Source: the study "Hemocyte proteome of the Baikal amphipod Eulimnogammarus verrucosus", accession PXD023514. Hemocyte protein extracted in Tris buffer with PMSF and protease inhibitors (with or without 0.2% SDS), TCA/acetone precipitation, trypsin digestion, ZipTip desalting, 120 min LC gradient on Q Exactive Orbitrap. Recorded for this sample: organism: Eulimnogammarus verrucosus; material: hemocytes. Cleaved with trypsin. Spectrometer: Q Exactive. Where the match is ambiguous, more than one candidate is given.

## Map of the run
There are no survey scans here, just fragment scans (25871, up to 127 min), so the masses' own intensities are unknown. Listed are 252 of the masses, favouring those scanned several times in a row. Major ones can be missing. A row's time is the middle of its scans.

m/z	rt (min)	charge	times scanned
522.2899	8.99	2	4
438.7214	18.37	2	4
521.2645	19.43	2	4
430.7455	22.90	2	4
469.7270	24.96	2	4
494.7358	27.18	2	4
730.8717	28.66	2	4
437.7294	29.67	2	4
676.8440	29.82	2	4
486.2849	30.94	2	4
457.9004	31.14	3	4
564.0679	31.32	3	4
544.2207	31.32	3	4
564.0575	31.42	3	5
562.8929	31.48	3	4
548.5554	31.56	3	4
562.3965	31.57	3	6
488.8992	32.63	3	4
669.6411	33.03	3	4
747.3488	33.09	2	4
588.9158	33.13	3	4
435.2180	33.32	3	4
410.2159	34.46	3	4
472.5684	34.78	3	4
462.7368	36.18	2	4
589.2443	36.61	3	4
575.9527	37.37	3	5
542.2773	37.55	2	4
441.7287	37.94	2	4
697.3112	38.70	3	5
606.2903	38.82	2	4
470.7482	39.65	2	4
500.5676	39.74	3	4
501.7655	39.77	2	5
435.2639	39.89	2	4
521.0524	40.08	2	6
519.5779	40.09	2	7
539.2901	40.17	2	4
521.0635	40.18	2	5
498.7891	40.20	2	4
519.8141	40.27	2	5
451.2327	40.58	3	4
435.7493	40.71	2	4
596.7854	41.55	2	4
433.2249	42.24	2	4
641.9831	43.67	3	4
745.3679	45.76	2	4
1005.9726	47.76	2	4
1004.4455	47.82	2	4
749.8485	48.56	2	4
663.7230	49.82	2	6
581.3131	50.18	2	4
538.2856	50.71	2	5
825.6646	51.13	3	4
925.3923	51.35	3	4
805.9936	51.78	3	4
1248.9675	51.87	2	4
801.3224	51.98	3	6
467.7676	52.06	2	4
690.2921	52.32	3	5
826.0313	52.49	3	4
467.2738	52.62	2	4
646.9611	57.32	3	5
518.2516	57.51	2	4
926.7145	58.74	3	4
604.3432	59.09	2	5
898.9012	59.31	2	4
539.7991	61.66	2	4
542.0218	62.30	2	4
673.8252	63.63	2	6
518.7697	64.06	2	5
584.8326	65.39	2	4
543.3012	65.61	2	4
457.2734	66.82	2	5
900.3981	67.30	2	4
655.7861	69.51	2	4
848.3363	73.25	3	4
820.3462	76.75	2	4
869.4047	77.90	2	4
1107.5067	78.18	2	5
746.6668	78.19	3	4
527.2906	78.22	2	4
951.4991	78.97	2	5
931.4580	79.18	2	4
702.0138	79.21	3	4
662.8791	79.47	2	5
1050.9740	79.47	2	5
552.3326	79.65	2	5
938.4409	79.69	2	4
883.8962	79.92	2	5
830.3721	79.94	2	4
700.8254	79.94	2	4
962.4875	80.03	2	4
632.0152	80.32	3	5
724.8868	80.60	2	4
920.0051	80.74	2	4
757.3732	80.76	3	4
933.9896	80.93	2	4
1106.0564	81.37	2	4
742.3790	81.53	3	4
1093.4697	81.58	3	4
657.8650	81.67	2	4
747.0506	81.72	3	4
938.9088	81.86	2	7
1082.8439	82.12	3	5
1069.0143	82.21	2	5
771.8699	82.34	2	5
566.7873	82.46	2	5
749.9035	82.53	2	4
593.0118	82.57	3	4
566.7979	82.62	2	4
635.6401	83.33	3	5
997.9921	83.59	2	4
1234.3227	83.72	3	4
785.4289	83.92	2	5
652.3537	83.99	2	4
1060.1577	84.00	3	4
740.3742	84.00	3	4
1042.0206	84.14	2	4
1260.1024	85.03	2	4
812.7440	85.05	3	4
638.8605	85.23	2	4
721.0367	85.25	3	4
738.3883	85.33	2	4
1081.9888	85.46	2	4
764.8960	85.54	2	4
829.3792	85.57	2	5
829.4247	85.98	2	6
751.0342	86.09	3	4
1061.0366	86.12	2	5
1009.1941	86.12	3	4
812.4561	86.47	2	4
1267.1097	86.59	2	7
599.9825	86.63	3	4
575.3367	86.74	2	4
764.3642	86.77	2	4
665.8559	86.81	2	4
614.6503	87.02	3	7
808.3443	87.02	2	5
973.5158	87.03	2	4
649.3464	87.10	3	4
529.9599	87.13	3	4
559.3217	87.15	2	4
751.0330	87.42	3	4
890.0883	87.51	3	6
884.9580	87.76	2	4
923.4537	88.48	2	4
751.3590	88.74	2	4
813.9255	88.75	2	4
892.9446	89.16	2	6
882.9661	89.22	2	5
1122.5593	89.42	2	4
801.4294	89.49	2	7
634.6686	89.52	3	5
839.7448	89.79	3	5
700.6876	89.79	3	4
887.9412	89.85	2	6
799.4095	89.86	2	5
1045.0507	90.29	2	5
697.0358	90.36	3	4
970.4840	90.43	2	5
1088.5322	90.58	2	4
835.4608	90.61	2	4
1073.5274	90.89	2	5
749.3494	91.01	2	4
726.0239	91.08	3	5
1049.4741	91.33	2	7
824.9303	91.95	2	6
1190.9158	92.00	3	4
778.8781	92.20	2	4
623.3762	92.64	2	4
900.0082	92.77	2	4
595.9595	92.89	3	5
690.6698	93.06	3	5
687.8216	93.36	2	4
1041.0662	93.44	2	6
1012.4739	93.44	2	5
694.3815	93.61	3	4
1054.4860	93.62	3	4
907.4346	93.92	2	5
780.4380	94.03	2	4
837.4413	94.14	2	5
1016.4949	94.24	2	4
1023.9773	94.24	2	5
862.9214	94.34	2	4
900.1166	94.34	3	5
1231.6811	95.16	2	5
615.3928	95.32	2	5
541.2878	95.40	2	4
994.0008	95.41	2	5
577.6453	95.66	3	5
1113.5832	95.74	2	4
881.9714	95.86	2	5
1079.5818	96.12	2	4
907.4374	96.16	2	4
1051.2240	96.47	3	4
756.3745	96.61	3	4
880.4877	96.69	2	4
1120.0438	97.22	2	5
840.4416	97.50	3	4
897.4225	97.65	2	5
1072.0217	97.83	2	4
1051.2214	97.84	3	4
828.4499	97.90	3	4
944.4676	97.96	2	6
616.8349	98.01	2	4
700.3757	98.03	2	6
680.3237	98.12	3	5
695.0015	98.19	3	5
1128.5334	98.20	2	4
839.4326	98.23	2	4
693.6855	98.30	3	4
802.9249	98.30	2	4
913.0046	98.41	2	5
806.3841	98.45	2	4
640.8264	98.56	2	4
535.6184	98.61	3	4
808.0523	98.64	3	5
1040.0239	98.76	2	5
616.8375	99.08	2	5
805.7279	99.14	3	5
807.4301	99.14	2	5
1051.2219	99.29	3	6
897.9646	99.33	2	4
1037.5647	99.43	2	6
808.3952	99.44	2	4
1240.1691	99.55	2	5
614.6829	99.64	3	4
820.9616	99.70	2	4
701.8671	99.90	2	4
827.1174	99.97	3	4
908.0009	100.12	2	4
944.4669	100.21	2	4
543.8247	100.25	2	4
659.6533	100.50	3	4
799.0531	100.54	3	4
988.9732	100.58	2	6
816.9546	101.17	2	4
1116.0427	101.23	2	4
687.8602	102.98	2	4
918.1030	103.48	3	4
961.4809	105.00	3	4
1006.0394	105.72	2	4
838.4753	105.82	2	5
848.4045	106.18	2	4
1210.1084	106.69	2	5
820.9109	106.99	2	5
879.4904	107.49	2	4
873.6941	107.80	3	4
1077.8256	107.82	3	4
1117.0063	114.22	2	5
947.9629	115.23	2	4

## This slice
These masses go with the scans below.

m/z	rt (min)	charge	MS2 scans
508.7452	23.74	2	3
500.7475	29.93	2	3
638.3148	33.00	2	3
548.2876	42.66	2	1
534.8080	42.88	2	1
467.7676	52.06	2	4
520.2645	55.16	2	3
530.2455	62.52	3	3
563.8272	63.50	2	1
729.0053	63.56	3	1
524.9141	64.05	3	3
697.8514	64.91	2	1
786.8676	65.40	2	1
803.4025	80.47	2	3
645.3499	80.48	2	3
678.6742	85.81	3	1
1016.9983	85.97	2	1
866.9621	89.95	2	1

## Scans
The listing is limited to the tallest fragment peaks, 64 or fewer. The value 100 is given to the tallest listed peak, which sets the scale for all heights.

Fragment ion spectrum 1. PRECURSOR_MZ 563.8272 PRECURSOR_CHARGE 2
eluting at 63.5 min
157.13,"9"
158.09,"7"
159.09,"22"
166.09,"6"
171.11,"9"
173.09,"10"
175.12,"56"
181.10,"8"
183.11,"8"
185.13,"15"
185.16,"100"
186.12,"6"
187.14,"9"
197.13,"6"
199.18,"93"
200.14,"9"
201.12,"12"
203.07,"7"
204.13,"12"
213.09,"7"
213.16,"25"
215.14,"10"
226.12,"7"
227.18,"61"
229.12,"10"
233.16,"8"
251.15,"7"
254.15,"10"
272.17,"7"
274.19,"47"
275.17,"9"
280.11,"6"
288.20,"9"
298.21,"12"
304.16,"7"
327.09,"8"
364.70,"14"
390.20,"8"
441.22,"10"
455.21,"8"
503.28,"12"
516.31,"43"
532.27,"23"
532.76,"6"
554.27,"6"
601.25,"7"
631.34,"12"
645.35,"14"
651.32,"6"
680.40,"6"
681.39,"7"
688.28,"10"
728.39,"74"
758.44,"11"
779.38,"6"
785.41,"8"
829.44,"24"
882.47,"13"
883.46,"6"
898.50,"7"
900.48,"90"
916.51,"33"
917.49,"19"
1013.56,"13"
Rank 1: ILATPDLEVR
Confidence: near certain
Could also be: none close
Peak assignments: y(1) (175.12), y(2) (274.19), y(4) (516.31), y(5) (631.34), y(6) (728.39), y(6)++ (364.70), y(7) (829.44), y(8) (900.48), y(9) (1013.56), b(2) (227.18), b(3) (298.21), y(1)-NH3 (158.09), y(8)-H2O (882.47), a(2) (199.18), internal-LA-CO (157.13), internal-AT (173.09), internal-LA (185.13), internal-DL-CO (201.12), internal-PD (213.09), internal-DL (229.12), internal-PDLE (455.21)

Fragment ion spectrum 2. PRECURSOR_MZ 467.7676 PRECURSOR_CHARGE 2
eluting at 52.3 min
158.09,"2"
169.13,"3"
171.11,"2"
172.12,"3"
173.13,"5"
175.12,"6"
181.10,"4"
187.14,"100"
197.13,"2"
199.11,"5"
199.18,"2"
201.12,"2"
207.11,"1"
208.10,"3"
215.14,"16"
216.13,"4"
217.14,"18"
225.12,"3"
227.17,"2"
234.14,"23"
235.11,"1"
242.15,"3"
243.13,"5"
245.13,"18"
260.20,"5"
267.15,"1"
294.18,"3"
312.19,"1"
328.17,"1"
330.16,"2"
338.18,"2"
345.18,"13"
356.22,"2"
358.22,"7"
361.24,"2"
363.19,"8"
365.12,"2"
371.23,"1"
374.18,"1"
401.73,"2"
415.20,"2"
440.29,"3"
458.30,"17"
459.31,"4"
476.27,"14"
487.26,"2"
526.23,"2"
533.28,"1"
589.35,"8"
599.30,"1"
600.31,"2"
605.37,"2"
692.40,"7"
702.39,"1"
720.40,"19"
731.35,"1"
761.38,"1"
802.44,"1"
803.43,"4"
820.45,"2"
Rank 1: TIMILESK
Confidence: very likely
Could also be: none close
Peak assignments: y(2) (234.14), y(3) (363.19), y(4) (476.27), y(5) (589.35), y(6) (720.40), b(2) (215.14), y(2)-H2O (216.13), y(3)-H2O (345.18), y(6)-H2O (702.39), b(2)-H2O (197.13), b(3)-H2O (328.17), a(2) (187.14), internal-IL-CO (199.18), internal-IM-CO (217.14), internal-LE-H2O (225.12), internal-IL (227.17), internal-LE (243.13), internal-IM (245.13), internal-LES (330.16), internal-ILE (356.22), internal-IMI (358.22), internal-MILE (487.26)

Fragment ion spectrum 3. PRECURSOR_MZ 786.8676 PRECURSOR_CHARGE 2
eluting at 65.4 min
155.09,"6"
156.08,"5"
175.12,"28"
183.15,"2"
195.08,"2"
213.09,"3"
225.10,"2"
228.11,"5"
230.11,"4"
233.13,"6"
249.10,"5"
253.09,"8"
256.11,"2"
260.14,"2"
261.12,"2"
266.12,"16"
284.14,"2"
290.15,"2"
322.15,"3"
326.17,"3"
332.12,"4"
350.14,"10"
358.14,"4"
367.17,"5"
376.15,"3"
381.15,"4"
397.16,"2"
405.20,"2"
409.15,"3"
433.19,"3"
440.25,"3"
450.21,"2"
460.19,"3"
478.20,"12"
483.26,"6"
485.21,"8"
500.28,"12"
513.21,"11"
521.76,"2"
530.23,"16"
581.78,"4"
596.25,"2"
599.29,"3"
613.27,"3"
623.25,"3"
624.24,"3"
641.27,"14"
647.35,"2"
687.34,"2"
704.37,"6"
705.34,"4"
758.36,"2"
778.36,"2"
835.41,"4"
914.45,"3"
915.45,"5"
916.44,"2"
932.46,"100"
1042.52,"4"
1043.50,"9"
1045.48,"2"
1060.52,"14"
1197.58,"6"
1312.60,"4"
Rank 1: YPDHQPMGFPLDR
Confidence: near certain
Could also be: none close
Peak assignments: y(1) (175.12), y(2) (290.15), y(4) (500.28), y(5) (647.35), y(6) (704.37), y(7) (835.41), y(8) (932.46), y(9) (1060.52), y(10) (1197.58), y(10)++ (599.29), y(11) (1312.60), y(12)++ (705.34), b(2) (261.12), b(3) (376.15), b(4) (513.21), b(5) (641.27), y(4)-NH3 (483.26), y(6)-NH3 (687.34), y(8)-H2O (914.45), y(8)-NH3 (915.45), y(9)-H2O (1042.52), y(9)-NH3 (1043.50), y(9)-H2O++ (521.76), b(3)-H2O (358.14), b(5)-H2O (623.25), b(5)-NH3 (624.24), a(2) (233.13), a(4) (485.21), a(5) (613.27), parent-NH3++ (778.36), internal-PD (213.09), internal-DH-CO (225.10), internal-DH (253.09), internal-HQ (266.12), internal-PLD (326.17), internal-PDH (350.14), internal-DHQ (381.15), internal-PMGF (433.19), internal-PDHQ (478.20)

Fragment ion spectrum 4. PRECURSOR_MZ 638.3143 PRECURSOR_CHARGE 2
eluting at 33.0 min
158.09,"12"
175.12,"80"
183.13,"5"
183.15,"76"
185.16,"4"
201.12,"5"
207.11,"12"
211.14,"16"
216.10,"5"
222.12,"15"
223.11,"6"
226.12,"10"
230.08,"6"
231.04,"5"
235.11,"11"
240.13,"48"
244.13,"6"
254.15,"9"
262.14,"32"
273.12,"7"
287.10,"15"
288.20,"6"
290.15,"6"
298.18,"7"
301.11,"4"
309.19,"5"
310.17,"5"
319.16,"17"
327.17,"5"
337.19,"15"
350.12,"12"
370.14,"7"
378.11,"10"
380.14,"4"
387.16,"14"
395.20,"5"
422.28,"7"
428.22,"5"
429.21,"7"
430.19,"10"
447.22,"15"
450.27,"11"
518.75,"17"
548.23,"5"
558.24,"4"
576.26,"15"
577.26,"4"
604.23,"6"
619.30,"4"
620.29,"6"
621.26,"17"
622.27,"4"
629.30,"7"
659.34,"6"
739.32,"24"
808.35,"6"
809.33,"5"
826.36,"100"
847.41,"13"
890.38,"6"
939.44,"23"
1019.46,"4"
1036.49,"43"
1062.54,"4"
Rank 1: [Gln->pyro-Glu]-QKPISYEQGDK
Confidence: near certain
Could also be: none close
Peak assignments: y(2) (262.14), y(3) (319.16), y(4) (447.22), y(5) (576.26), y(6) (739.32), y(7) (826.36), y(8) (939.44), y(9) (1036.49), y(9)++ (518.75), b(2) (240.13), b(3) (337.19), b(4) (450.27), y(2)-H2O (244.13), y(4)-H2O (429.21), y(4)-NH3 (430.19), y(7)-H2O (808.35), y(7)-NH3 (809.33), y(9)-NH3 (1019.46), b(2)-H2O (222.12), b(2)-NH3 (223.11), a(3) (309.19), a(4) (422.28), parent-H2O++ (629.30), internal-PI-CO (183.15), internal-IS (201.12), internal-PI (211.14), internal-PIS (298.18), internal-QGD (301.11), internal-SYE (380.14)

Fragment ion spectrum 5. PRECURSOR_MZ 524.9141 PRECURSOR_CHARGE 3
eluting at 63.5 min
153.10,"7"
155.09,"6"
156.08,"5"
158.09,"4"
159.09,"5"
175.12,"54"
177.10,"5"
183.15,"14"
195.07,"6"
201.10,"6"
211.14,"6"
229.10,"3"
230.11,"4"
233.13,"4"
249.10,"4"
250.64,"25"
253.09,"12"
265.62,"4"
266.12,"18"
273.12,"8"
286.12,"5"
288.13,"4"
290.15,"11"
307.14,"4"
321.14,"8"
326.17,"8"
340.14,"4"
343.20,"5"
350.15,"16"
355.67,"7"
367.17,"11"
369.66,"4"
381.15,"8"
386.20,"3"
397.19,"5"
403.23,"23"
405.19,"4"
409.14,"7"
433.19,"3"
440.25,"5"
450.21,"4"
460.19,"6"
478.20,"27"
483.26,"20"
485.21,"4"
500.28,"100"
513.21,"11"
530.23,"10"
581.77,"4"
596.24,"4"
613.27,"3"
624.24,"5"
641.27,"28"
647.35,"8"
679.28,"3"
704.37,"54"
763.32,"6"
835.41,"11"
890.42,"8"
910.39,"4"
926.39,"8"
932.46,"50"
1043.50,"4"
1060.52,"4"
Same neutral mass as scan 3, in a different charge state, but 2 min earlier. The peaks in common include scan 3's y(1), y(2), y(4), y(5), y(6), y(7), y(8) and y(9).
Rank 1: YPDHQPMGFPLDR
Confidence: near certain
Could also be: none close
Peak assignments: y(1) (175.12), y(2) (290.15), y(3) (403.23), y(4) (500.28), y(4)++ (250.64), y(5) (647.35), y(6) (704.37), y(7) (835.41), y(8) (932.46), y(9) (1060.52), b(4) (513.21), b(5) (641.27), b(5)++ (321.14), b(6)++ (369.66), b(8) (926.39), y(1)-NH3 (158.09), y(2)-NH3 (273.12), y(3)-NH3 (386.20), y(4)-NH3 (483.26), y(9)-NH3 (1043.50), b(5)-NH3 (624.24), a(2) (233.13), a(5) (613.27), internal-PL-CO (183.15), internal-PM-CO (201.10), internal-PL (211.14), internal-PM (229.10), internal-DH (253.09), internal-HQ (266.12), internal-PMG (286.12), internal-PLD (326.17), internal-PDH (350.15), internal-DHQ (381.15), internal-PMGF (433.19), internal-PDHQ (478.20)

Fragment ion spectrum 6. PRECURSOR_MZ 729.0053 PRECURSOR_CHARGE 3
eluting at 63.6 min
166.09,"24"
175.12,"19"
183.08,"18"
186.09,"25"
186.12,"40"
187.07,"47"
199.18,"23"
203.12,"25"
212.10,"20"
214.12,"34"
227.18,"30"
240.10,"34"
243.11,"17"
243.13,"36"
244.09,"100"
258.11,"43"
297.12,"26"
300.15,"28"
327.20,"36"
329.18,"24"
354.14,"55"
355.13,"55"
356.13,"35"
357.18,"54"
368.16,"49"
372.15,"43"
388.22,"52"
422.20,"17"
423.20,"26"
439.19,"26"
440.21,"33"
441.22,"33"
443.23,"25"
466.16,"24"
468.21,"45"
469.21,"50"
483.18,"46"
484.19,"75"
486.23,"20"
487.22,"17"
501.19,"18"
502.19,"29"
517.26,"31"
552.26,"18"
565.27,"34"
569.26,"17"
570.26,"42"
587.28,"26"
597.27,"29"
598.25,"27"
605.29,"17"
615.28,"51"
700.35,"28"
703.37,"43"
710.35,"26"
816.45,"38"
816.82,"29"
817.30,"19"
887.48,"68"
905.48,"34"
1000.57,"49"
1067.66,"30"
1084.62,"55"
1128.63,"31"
Rank 1: NVLLLPM[Oxidation]GAC[Carbamidomethyl]DDGAHSQNEK
Confidence: toss-up
Could also be: none close
Peak assignments: y(5) (605.29), y(15)++ (816.82), b(2) (214.12), b(3) (327.20), y(5)-H2O (587.28), a(2) (186.12)

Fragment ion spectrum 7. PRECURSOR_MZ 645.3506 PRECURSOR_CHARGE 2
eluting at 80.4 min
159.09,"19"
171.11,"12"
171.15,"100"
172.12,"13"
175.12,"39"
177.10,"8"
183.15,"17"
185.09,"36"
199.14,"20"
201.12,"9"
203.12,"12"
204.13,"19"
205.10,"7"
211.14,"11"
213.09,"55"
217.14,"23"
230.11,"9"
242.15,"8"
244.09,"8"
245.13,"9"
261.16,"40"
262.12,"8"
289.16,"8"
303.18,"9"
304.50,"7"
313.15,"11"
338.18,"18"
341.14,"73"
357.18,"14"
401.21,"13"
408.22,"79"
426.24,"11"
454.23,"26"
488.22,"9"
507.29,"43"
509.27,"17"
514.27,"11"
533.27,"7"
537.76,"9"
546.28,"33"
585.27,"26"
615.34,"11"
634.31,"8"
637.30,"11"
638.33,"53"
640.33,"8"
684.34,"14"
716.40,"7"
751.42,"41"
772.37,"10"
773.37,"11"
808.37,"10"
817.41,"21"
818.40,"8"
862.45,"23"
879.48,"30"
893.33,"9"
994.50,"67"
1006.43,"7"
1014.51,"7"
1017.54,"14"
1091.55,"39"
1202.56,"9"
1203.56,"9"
Rank 1: VVPDQLMVFGGK
Confidence: near certain
Could also be: none close
Peak assignments: y(2) (204.13), y(3) (261.16), y(4) (408.22), y(5) (507.29), y(6) (638.33), y(7) (751.42), y(8) (879.48), y(9) (994.50), y(10) (1091.55), y(10)++ (546.28), b(2) (199.14), y(8)-NH3 (862.45), y(10)-NH3++ (537.76), a(2) (171.15), internal-FG-CO (177.10), internal-PD-CO (185.09), internal-FG (205.10), internal-PD (213.09), internal-LM-CO (217.14), internal-QL (242.15), internal-DQ (244.09), internal-LM (245.13), internal-FGG (262.12), internal-PDQ (341.14), internal-DQL (357.18), internal-PDQL (454.23), internal-DQLM (488.22), internal-PDQLM (585.27), internal-PDQLMV (684.34)

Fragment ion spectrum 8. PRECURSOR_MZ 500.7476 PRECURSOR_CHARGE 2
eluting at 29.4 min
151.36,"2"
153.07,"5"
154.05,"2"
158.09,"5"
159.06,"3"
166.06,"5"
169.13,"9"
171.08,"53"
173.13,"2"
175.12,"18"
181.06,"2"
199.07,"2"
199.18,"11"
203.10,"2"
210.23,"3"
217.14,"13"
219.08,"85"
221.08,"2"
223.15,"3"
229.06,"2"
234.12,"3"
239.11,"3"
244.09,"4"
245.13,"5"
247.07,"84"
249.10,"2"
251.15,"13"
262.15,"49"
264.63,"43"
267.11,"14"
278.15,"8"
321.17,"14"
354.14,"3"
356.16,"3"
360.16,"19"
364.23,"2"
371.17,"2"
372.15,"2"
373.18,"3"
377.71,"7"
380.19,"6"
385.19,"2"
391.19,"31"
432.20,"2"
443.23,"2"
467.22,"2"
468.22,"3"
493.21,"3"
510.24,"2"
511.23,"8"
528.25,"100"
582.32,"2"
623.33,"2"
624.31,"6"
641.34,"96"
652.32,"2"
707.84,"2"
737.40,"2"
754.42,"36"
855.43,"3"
Rank 1: DMIIHESR
Confidence: near certain
Could also be: none close
Peak assignments: y(1) (175.12), y(2) (262.15), y(3) (391.19), y(4) (528.25), y(4)++ (264.63), y(5) (641.34), y(5)++ (321.17), y(6) (754.42), y(6)++ (377.71), y(7)++ (443.23), b(2) (247.07), b(3) (360.16), y(1)-NH3 (158.09), y(2)-NH3 (245.13), y(3)-H2O (373.18), y(4)-H2O (510.24), y(4)-NH3 (511.23), y(5)-H2O (623.33), y(5)-NH3 (624.31), b(2)-H2O (229.06), a(2) (219.08), internal-IH-CO (223.15), internal-HE-CO (239.11), internal-HE-H2O (249.10), internal-IH (251.15), internal-HE (267.11), internal-HES (354.14), internal-IIH (364.23), internal-IHE (380.19), internal-IHES (467.22)

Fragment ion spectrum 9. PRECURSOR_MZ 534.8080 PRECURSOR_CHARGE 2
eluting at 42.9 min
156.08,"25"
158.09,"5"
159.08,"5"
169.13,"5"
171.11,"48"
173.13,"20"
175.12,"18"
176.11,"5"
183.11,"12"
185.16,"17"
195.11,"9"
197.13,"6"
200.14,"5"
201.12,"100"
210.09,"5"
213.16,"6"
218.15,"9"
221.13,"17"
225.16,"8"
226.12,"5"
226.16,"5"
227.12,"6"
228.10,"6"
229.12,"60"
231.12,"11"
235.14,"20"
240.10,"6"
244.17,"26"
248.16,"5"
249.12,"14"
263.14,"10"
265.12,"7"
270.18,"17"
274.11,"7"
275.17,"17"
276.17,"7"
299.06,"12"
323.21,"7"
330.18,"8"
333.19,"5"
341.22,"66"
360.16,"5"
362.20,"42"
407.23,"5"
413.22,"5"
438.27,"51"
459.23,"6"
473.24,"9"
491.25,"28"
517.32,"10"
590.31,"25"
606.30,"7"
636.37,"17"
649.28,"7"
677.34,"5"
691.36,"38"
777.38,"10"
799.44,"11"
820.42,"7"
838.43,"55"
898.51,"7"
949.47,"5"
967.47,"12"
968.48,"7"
Rank 1: GIVYTPPPPK
Confidence: very likely
Could also be: none close
Peak assignments: y(2) (244.17), y(3) (341.22), y(4) (438.27), y(6) (636.37), y(7) (799.44), y(8) (898.51), b(2) (171.11), b(3) (270.18), y(2)-H2O (226.16), y(3)-H2O (323.21), internal-YTPP (459.23)

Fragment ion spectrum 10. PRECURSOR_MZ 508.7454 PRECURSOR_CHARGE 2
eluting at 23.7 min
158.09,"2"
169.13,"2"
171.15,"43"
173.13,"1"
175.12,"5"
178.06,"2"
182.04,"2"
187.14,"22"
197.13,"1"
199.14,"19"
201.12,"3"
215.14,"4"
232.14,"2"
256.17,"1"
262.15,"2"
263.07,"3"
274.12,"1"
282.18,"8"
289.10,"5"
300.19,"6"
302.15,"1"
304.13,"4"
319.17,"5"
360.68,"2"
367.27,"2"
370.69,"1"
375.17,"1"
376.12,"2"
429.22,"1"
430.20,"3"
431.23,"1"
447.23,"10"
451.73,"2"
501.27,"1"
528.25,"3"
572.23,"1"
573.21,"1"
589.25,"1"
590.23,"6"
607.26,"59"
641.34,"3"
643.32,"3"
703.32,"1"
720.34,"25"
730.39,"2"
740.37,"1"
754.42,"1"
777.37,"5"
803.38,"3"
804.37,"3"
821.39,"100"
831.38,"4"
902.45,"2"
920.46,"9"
Relative to scan 8, this peptide measures about 16.00 Da heavier. Recurring here: scan 8's y(1), y(2), y(4), y(5) and y(6). Shifted by that mass: that scan's b(2) to 263.07.
Rank 1: DM[Oxidation]IIHESR
Confidence: very likely
Could also be: none close
Peak assignments: y(1) (175.12), y(2) (262.15), y(4) (528.25), y(5) (641.34), y(6) (754.42), b(2) (263.07), y(1)-NH3 (158.09)

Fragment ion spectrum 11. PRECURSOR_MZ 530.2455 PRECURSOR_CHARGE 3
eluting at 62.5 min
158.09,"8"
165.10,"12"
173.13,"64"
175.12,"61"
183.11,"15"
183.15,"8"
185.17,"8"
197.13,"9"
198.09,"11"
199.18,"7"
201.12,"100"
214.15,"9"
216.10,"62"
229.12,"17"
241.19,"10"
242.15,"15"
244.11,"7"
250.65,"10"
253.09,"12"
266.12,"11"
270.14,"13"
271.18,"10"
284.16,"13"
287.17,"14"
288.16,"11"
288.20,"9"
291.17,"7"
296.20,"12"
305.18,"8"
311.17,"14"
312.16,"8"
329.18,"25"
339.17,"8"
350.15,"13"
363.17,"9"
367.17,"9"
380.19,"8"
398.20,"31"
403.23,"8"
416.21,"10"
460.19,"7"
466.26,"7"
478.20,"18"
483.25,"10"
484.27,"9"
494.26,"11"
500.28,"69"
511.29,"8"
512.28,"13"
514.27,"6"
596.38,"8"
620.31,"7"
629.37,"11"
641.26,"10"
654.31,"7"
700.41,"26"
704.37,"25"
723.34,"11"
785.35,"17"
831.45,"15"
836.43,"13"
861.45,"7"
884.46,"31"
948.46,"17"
Relative to scan 3, the neutral mass is about 15.99 Da heavier. Recurring here: scan 3's b(5), y(1), y(4) and y(6). Moved by the same mass: that scan's y(8) to 948.46.
Rank 1: YPDHQPM[Oxidation]GFPLDR
Confidence: very likely
Could also be: none close
Peak assignments: y(1) (175.12), y(3) (403.23), y(4) (500.28), y(4)++ (250.65), y(6) (704.37), y(8) (948.46), b(5) (641.26), y(1)-NH3 (158.09), y(4)-NH3 (483.25), y(8)-CH4SO (884.46), internal-PDH (350.15), internal-PDHQ (478.20)

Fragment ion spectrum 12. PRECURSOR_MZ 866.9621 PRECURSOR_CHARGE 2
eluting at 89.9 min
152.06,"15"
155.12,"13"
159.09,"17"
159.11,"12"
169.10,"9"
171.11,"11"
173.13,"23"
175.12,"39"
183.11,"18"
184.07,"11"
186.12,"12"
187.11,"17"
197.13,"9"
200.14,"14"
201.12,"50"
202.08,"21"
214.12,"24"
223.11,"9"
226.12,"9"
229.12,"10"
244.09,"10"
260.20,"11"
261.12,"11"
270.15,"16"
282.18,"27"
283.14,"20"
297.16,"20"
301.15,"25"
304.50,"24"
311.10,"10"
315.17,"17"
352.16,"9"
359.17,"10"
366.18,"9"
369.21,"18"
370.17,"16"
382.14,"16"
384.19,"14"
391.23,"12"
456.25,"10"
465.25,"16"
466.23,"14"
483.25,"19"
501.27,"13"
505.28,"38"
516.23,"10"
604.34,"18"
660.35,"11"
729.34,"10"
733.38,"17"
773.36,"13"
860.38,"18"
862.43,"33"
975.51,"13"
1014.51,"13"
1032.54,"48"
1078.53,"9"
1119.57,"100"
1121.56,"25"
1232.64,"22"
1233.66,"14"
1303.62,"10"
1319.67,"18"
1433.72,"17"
Rank 1: LSVNSISGIEEVNMIK
Confidence: near certain
Could also be: none close
Peak assignments: y(2) (260.20), y(3) (391.23), y(4) (505.28), y(5) (604.34), y(6) (733.38), y(7) (862.43), y(8) (975.51), y(9) (1032.54), y(10) (1119.57), y(11) (1232.64), y(12) (1319.67), y(12)++ (660.35), y(13) (1433.72), b(2) (201.12), b(5) (501.27), b(2)-H2O (183.11), b(3)-H2O (282.18), b(5)-H2O (483.25), a(2) (173.13), internal-SV-CO (159.11), internal-SV-H2O (169.10), internal-GI (171.11), internal-NS-H2O (184.07), internal-VN-CO (186.12), internal-SV (187.11), internal-NS (202.08), internal-VN (214.12), internal-EV (229.12), internal-SVN-H2O (283.14), internal-NSI-H2O (297.16), internal-SVN (301.15), internal-NSI (315.17), internal-NMI (359.17)

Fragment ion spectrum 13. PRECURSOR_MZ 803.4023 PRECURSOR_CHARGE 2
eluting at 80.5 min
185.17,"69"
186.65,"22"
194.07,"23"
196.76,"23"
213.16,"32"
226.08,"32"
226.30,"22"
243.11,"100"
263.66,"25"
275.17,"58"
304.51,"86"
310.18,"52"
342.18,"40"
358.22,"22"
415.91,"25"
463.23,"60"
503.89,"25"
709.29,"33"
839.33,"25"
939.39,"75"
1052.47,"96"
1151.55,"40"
Rank 1: VINQVLTEMDGMGAK
Confidence: near certain
Could also be: none close
Peak assignments: y(3) (275.17), y(5) (463.23), y(7) (709.29), y(9) (939.39), y(10) (1052.47), y(11) (1151.55), b(2) (213.16), b(3)-NH3 (310.18), a(2) (185.17), internal-NQ (243.11), internal-NQV (342.18)

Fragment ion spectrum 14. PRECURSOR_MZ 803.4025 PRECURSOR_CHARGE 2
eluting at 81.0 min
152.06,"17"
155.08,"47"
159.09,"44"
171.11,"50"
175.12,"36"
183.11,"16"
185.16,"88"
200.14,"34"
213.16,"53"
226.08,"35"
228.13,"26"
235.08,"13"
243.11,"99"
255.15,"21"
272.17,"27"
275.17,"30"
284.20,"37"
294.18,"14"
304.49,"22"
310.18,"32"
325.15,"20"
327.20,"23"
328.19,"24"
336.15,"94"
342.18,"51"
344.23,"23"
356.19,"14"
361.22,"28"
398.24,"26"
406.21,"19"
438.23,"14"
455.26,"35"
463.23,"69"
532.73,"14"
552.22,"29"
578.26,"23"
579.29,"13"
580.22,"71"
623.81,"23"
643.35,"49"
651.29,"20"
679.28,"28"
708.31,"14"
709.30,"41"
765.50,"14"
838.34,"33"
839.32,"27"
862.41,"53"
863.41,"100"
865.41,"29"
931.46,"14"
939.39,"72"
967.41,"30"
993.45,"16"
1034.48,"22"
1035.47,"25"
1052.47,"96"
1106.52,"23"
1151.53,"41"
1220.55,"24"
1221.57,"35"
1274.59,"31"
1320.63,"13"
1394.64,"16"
The same precursor as scan 13. Recurring here: scan 13's b(2), y(3), y(5), y(7), y(9), y(10) and y(11).
Rank 1: VINQVLTEMDGMGAK
Confidence: near certain
Could also be: none close
Peak assignments: y(3) (275.17), y(4) (406.21), y(5) (463.23), y(6) (578.26), y(7) (709.30), y(8) (838.34), y(9) (939.39), y(10) (1052.47), y(11) (1151.53), b(2) (213.16), b(3) (327.20), b(4) (455.26), y(2)-H2O (200.14), b(3)-NH3 (310.18), b(4)-NH3 (438.23), a(2) (185.16), internal-NQV (342.18), internal-INQ (356.19)

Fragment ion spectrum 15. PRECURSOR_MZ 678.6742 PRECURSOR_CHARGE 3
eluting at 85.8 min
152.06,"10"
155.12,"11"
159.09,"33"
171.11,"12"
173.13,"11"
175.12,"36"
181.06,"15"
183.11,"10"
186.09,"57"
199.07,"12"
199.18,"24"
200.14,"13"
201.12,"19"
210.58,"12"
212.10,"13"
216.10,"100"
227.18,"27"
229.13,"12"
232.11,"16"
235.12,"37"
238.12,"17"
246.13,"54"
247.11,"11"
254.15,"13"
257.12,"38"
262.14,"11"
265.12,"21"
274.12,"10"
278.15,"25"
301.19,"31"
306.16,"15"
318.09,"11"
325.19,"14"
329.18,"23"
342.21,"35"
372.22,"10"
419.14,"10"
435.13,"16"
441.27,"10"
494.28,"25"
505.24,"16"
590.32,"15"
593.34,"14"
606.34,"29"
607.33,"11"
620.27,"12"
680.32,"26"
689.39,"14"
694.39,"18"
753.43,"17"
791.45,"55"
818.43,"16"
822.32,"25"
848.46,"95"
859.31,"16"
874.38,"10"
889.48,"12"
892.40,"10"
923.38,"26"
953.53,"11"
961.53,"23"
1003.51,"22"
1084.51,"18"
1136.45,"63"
Rank 1: SQILLDVKPWDDETDMK picked at isotope +1
Confidence: long shot
Could also be: none close
Peak assignments: y(2) (278.15), y(9) (1136.45), b(2) (216.10), b(3) (329.18), b(2)-NH3 (199.07), a(3) (301.19), immonium W (159.09)

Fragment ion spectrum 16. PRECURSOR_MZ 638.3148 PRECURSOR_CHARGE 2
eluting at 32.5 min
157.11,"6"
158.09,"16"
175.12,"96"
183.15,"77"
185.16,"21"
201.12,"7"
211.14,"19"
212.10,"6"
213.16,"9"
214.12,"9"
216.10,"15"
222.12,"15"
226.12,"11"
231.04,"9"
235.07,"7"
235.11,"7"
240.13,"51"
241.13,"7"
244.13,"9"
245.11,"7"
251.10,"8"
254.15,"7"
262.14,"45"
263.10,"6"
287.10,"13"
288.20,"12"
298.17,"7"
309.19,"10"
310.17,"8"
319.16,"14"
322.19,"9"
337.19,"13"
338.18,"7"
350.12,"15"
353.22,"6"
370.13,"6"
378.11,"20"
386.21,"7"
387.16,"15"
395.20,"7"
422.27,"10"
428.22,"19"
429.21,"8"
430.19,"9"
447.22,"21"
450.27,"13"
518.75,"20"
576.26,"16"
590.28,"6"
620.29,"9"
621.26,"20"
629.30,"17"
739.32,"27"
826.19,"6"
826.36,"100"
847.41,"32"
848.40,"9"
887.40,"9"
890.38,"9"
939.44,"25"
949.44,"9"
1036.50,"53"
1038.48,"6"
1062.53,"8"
Same precursor as scan 4. Shared peaks include that scan's y(3), y(4), y(5), y(6), y(7), y(8), y(9) and y(9)++.
Rank 1: [Gln->pyro-Glu]-QKPISYEQGDK
Confidence: near certain
Could also be: none close
Peak assignments: y(2) (262.14), y(3) (319.16), y(4) (447.22), y(5) (576.26), y(6) (739.32), y(7) (826.36), y(8) (939.44), y(9) (1036.50), y(9)++ (518.75), b(2) (240.13), b(3) (337.19), b(4) (450.27), y(2)-H2O (244.13), y(2)-NH3 (245.11), y(4)-H2O (429.21), y(4)-NH3 (430.19), b(2)-H2O (222.12), a(3) (309.19), a(4) (422.27), parent-H2O++ (629.30), internal-PI-CO (183.15), internal-IS (201.12), internal-PI (211.14), internal-PIS (298.17), internal-PISYE (590.28)

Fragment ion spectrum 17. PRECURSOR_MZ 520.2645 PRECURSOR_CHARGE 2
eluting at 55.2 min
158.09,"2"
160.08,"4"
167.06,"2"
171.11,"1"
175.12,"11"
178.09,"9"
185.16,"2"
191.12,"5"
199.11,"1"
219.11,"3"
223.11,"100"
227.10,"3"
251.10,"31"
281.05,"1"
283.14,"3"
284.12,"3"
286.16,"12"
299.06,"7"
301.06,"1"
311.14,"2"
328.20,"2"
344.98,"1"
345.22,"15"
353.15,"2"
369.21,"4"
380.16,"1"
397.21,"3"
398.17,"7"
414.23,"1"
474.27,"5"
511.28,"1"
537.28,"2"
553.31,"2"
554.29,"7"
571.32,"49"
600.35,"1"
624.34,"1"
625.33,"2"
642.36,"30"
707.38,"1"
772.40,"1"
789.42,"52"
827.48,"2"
Rank 1: SYFAPEGIR
Confidence: near certain
Could also be: none close
Peak assignments: y(1) (175.12), y(3) (345.22), y(4) (474.27), y(5) (571.32), y(5)++ (286.16), y(6) (642.36), y(7) (789.42), b(2) (251.10), b(3) (398.17), y(1)-NH3 (158.09), y(3)-NH3 (328.20), y(5)-H2O (553.31), y(5)-NH3 (554.29), y(6)-H2O (624.34), y(6)-NH3 (625.33), y(7)-NH3 (772.40), b(3)-H2O (380.16), a(2) (223.11), internal-GI (171.11), internal-FA-CO (191.12), internal-PE-CO (199.11), internal-FA (219.11), internal-PE (227.10), internal-YF-CO (283.14), internal-PEG (284.12), internal-YF (311.14), internal-PEGI (397.21)

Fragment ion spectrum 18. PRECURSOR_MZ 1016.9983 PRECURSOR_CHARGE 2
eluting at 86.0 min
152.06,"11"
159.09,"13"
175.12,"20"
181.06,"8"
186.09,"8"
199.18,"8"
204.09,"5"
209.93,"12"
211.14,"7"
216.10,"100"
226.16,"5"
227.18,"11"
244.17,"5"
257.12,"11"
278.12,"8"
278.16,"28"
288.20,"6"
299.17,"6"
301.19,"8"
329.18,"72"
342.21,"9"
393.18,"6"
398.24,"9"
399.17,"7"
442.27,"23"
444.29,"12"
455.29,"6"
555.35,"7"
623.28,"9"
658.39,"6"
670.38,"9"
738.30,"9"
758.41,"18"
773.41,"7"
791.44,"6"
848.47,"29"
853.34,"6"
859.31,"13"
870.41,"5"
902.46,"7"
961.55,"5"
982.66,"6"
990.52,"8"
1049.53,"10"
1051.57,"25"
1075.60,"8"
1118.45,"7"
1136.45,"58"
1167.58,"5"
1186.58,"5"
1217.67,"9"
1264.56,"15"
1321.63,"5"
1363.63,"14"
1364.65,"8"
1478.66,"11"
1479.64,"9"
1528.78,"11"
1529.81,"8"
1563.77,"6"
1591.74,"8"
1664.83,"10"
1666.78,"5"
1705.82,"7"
Rank 1: SQILLDVKPWDDETDMK
Confidence: near certain
Could also be: none close
Peak assignments: y(2) (278.16), y(3) (393.18), y(5) (623.28), y(6) (738.30), y(7) (853.34), y(9) (1136.45), y(10) (1264.56), y(11) (1363.63), y(12) (1478.66), y(13) (1591.74), b(2) (216.10), b(3) (329.18), b(4) (442.27), b(5) (555.35), b(6) (670.38), y(9)-H2O (1118.45), a(3) (301.19), internal-IL-CO (199.18), internal-KP (226.16), internal-IL (227.18), internal-PWD (399.17), internal-ILLD (455.29), immonium W (159.09)

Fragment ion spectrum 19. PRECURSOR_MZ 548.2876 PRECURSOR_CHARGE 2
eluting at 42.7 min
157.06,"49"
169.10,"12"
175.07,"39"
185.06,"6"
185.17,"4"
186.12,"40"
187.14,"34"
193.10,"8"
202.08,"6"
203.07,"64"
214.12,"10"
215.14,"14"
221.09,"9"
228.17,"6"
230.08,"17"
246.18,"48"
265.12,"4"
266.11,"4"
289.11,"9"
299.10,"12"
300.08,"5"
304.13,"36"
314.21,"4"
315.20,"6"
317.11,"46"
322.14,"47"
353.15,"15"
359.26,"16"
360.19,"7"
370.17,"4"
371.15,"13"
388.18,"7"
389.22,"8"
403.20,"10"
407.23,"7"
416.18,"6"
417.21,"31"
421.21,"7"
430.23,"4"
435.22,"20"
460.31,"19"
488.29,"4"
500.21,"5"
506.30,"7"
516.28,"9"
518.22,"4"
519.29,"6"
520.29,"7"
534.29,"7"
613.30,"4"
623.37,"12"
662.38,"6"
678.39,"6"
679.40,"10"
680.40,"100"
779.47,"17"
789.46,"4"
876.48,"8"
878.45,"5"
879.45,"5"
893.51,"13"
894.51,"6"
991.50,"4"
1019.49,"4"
Rank 1: SDNVKLYEK
Confidence: very likely
Could also be: none close
Peak assignments: y(5) (680.40), y(6) (779.47), y(7) (893.51), b(2) (203.07), b(3) (317.11), b(4) (416.18), y(3)-H2O (421.21), y(4)-H2O (534.29), y(5)-H2O (662.38), y(7)-NH3 (876.48), y(8)-NH3 (991.50), b(2)-H2O (185.06), b(3)-H2O (299.10), b(3)-NH3 (300.08), a(2) (175.07), a(3) (289.11), a(4) (388.18)

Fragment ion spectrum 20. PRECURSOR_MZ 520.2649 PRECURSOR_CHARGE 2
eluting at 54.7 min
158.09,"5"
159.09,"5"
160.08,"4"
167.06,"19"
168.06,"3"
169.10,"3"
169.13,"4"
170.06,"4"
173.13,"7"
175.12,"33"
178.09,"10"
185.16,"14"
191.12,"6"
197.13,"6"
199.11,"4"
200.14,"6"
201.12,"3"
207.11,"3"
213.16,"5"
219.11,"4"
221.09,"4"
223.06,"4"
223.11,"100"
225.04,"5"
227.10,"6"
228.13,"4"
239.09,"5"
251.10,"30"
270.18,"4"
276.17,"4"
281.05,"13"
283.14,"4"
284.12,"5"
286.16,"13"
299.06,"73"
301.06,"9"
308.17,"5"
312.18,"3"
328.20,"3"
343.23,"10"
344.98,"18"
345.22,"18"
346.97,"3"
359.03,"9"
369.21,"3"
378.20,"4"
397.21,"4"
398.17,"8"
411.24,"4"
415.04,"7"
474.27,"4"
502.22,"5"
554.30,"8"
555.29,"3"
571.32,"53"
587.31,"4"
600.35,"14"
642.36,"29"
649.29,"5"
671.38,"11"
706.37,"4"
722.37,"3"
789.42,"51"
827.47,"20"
The same precursor as scan 17. Recurring here: scan 17's b(3), y(1), y(3), y(4), y(5), y(5)++, y(6) and y(7).
Rank 1: SYFAPEGIR
Confidence: near certain
Could also be: none close
Peak assignments: y(1) (175.12), y(3) (345.22), y(4) (474.27), y(5) (571.32), y(5)++ (286.16), y(6) (642.36), y(7) (789.42), b(2) (251.10), b(3) (398.17), y(1)-NH3 (158.09), y(3)-NH3 (328.20), y(5)-NH3 (554.30), a(2) (223.11), internal-AP (169.10), internal-FA-CO (191.12), internal-PE-CO (199.11), internal-FA (219.11), internal-PE (227.10), internal-PEG (284.12), internal-PEGI (397.21)

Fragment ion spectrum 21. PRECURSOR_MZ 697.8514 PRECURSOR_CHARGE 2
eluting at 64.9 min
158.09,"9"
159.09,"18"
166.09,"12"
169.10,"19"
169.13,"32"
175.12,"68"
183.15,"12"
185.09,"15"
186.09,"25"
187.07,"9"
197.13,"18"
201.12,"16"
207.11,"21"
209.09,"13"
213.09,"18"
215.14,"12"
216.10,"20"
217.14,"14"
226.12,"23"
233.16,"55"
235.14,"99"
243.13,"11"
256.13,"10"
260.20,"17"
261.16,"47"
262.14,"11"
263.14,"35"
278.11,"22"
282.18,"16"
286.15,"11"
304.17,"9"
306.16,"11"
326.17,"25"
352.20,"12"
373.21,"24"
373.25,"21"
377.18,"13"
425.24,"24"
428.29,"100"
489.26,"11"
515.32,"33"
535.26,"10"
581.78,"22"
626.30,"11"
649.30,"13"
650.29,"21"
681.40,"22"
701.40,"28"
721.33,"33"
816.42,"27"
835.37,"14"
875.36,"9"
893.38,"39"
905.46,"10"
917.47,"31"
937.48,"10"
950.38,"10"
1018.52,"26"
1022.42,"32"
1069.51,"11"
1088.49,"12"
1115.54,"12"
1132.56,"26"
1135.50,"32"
Rank 1: VYNTSDWTPAIK
Confidence: very likely
Could also be: none close
Peak assignments: y(2) (260.20), y(4) (428.29), y(8) (917.47), y(9) (1018.52), y(10) (1132.56), b(2) (263.14), b(3) (377.18), b(10) (1135.50), y(10)-NH3 (1115.54), b(8)-NH3 (950.38), a(2) (235.14), internal-PAI (282.18), immonium W (159.09)

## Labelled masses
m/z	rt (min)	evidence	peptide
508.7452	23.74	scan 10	DM[Oxidation]IIHESR
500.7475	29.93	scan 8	DMIIHESR
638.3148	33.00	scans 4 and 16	[Gln->pyro-Glu]-QKPISYEQGDK
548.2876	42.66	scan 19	SDNVKLYEK
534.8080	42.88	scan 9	GIVYTPPPPK
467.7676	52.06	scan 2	TIMILESK
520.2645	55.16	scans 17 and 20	SYFAPEGIR
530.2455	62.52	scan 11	YPDHQPM[Oxidation]GFPLDR
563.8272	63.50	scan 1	ILATPDLEVR
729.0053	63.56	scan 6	NVLLLPM[Oxidation]GAC[Carbamidomethyl]DDGAHSQNEK (only a guess)
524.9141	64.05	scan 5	YPDHQPMGFPLDR
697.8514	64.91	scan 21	VYNTSDWTPAIK
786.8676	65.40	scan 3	YPDHQPMGFPLDR
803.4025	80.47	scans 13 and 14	VINQVLTEMDGMGAK
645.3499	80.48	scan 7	VVPDQLMVFGGK
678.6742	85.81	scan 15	SQILLDVKPWDDETDMK picked at isotope +1 (only a guess)
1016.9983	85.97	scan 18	SQILLDVKPWDDETDMK
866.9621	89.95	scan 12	LSVNSISGIEEVNMIK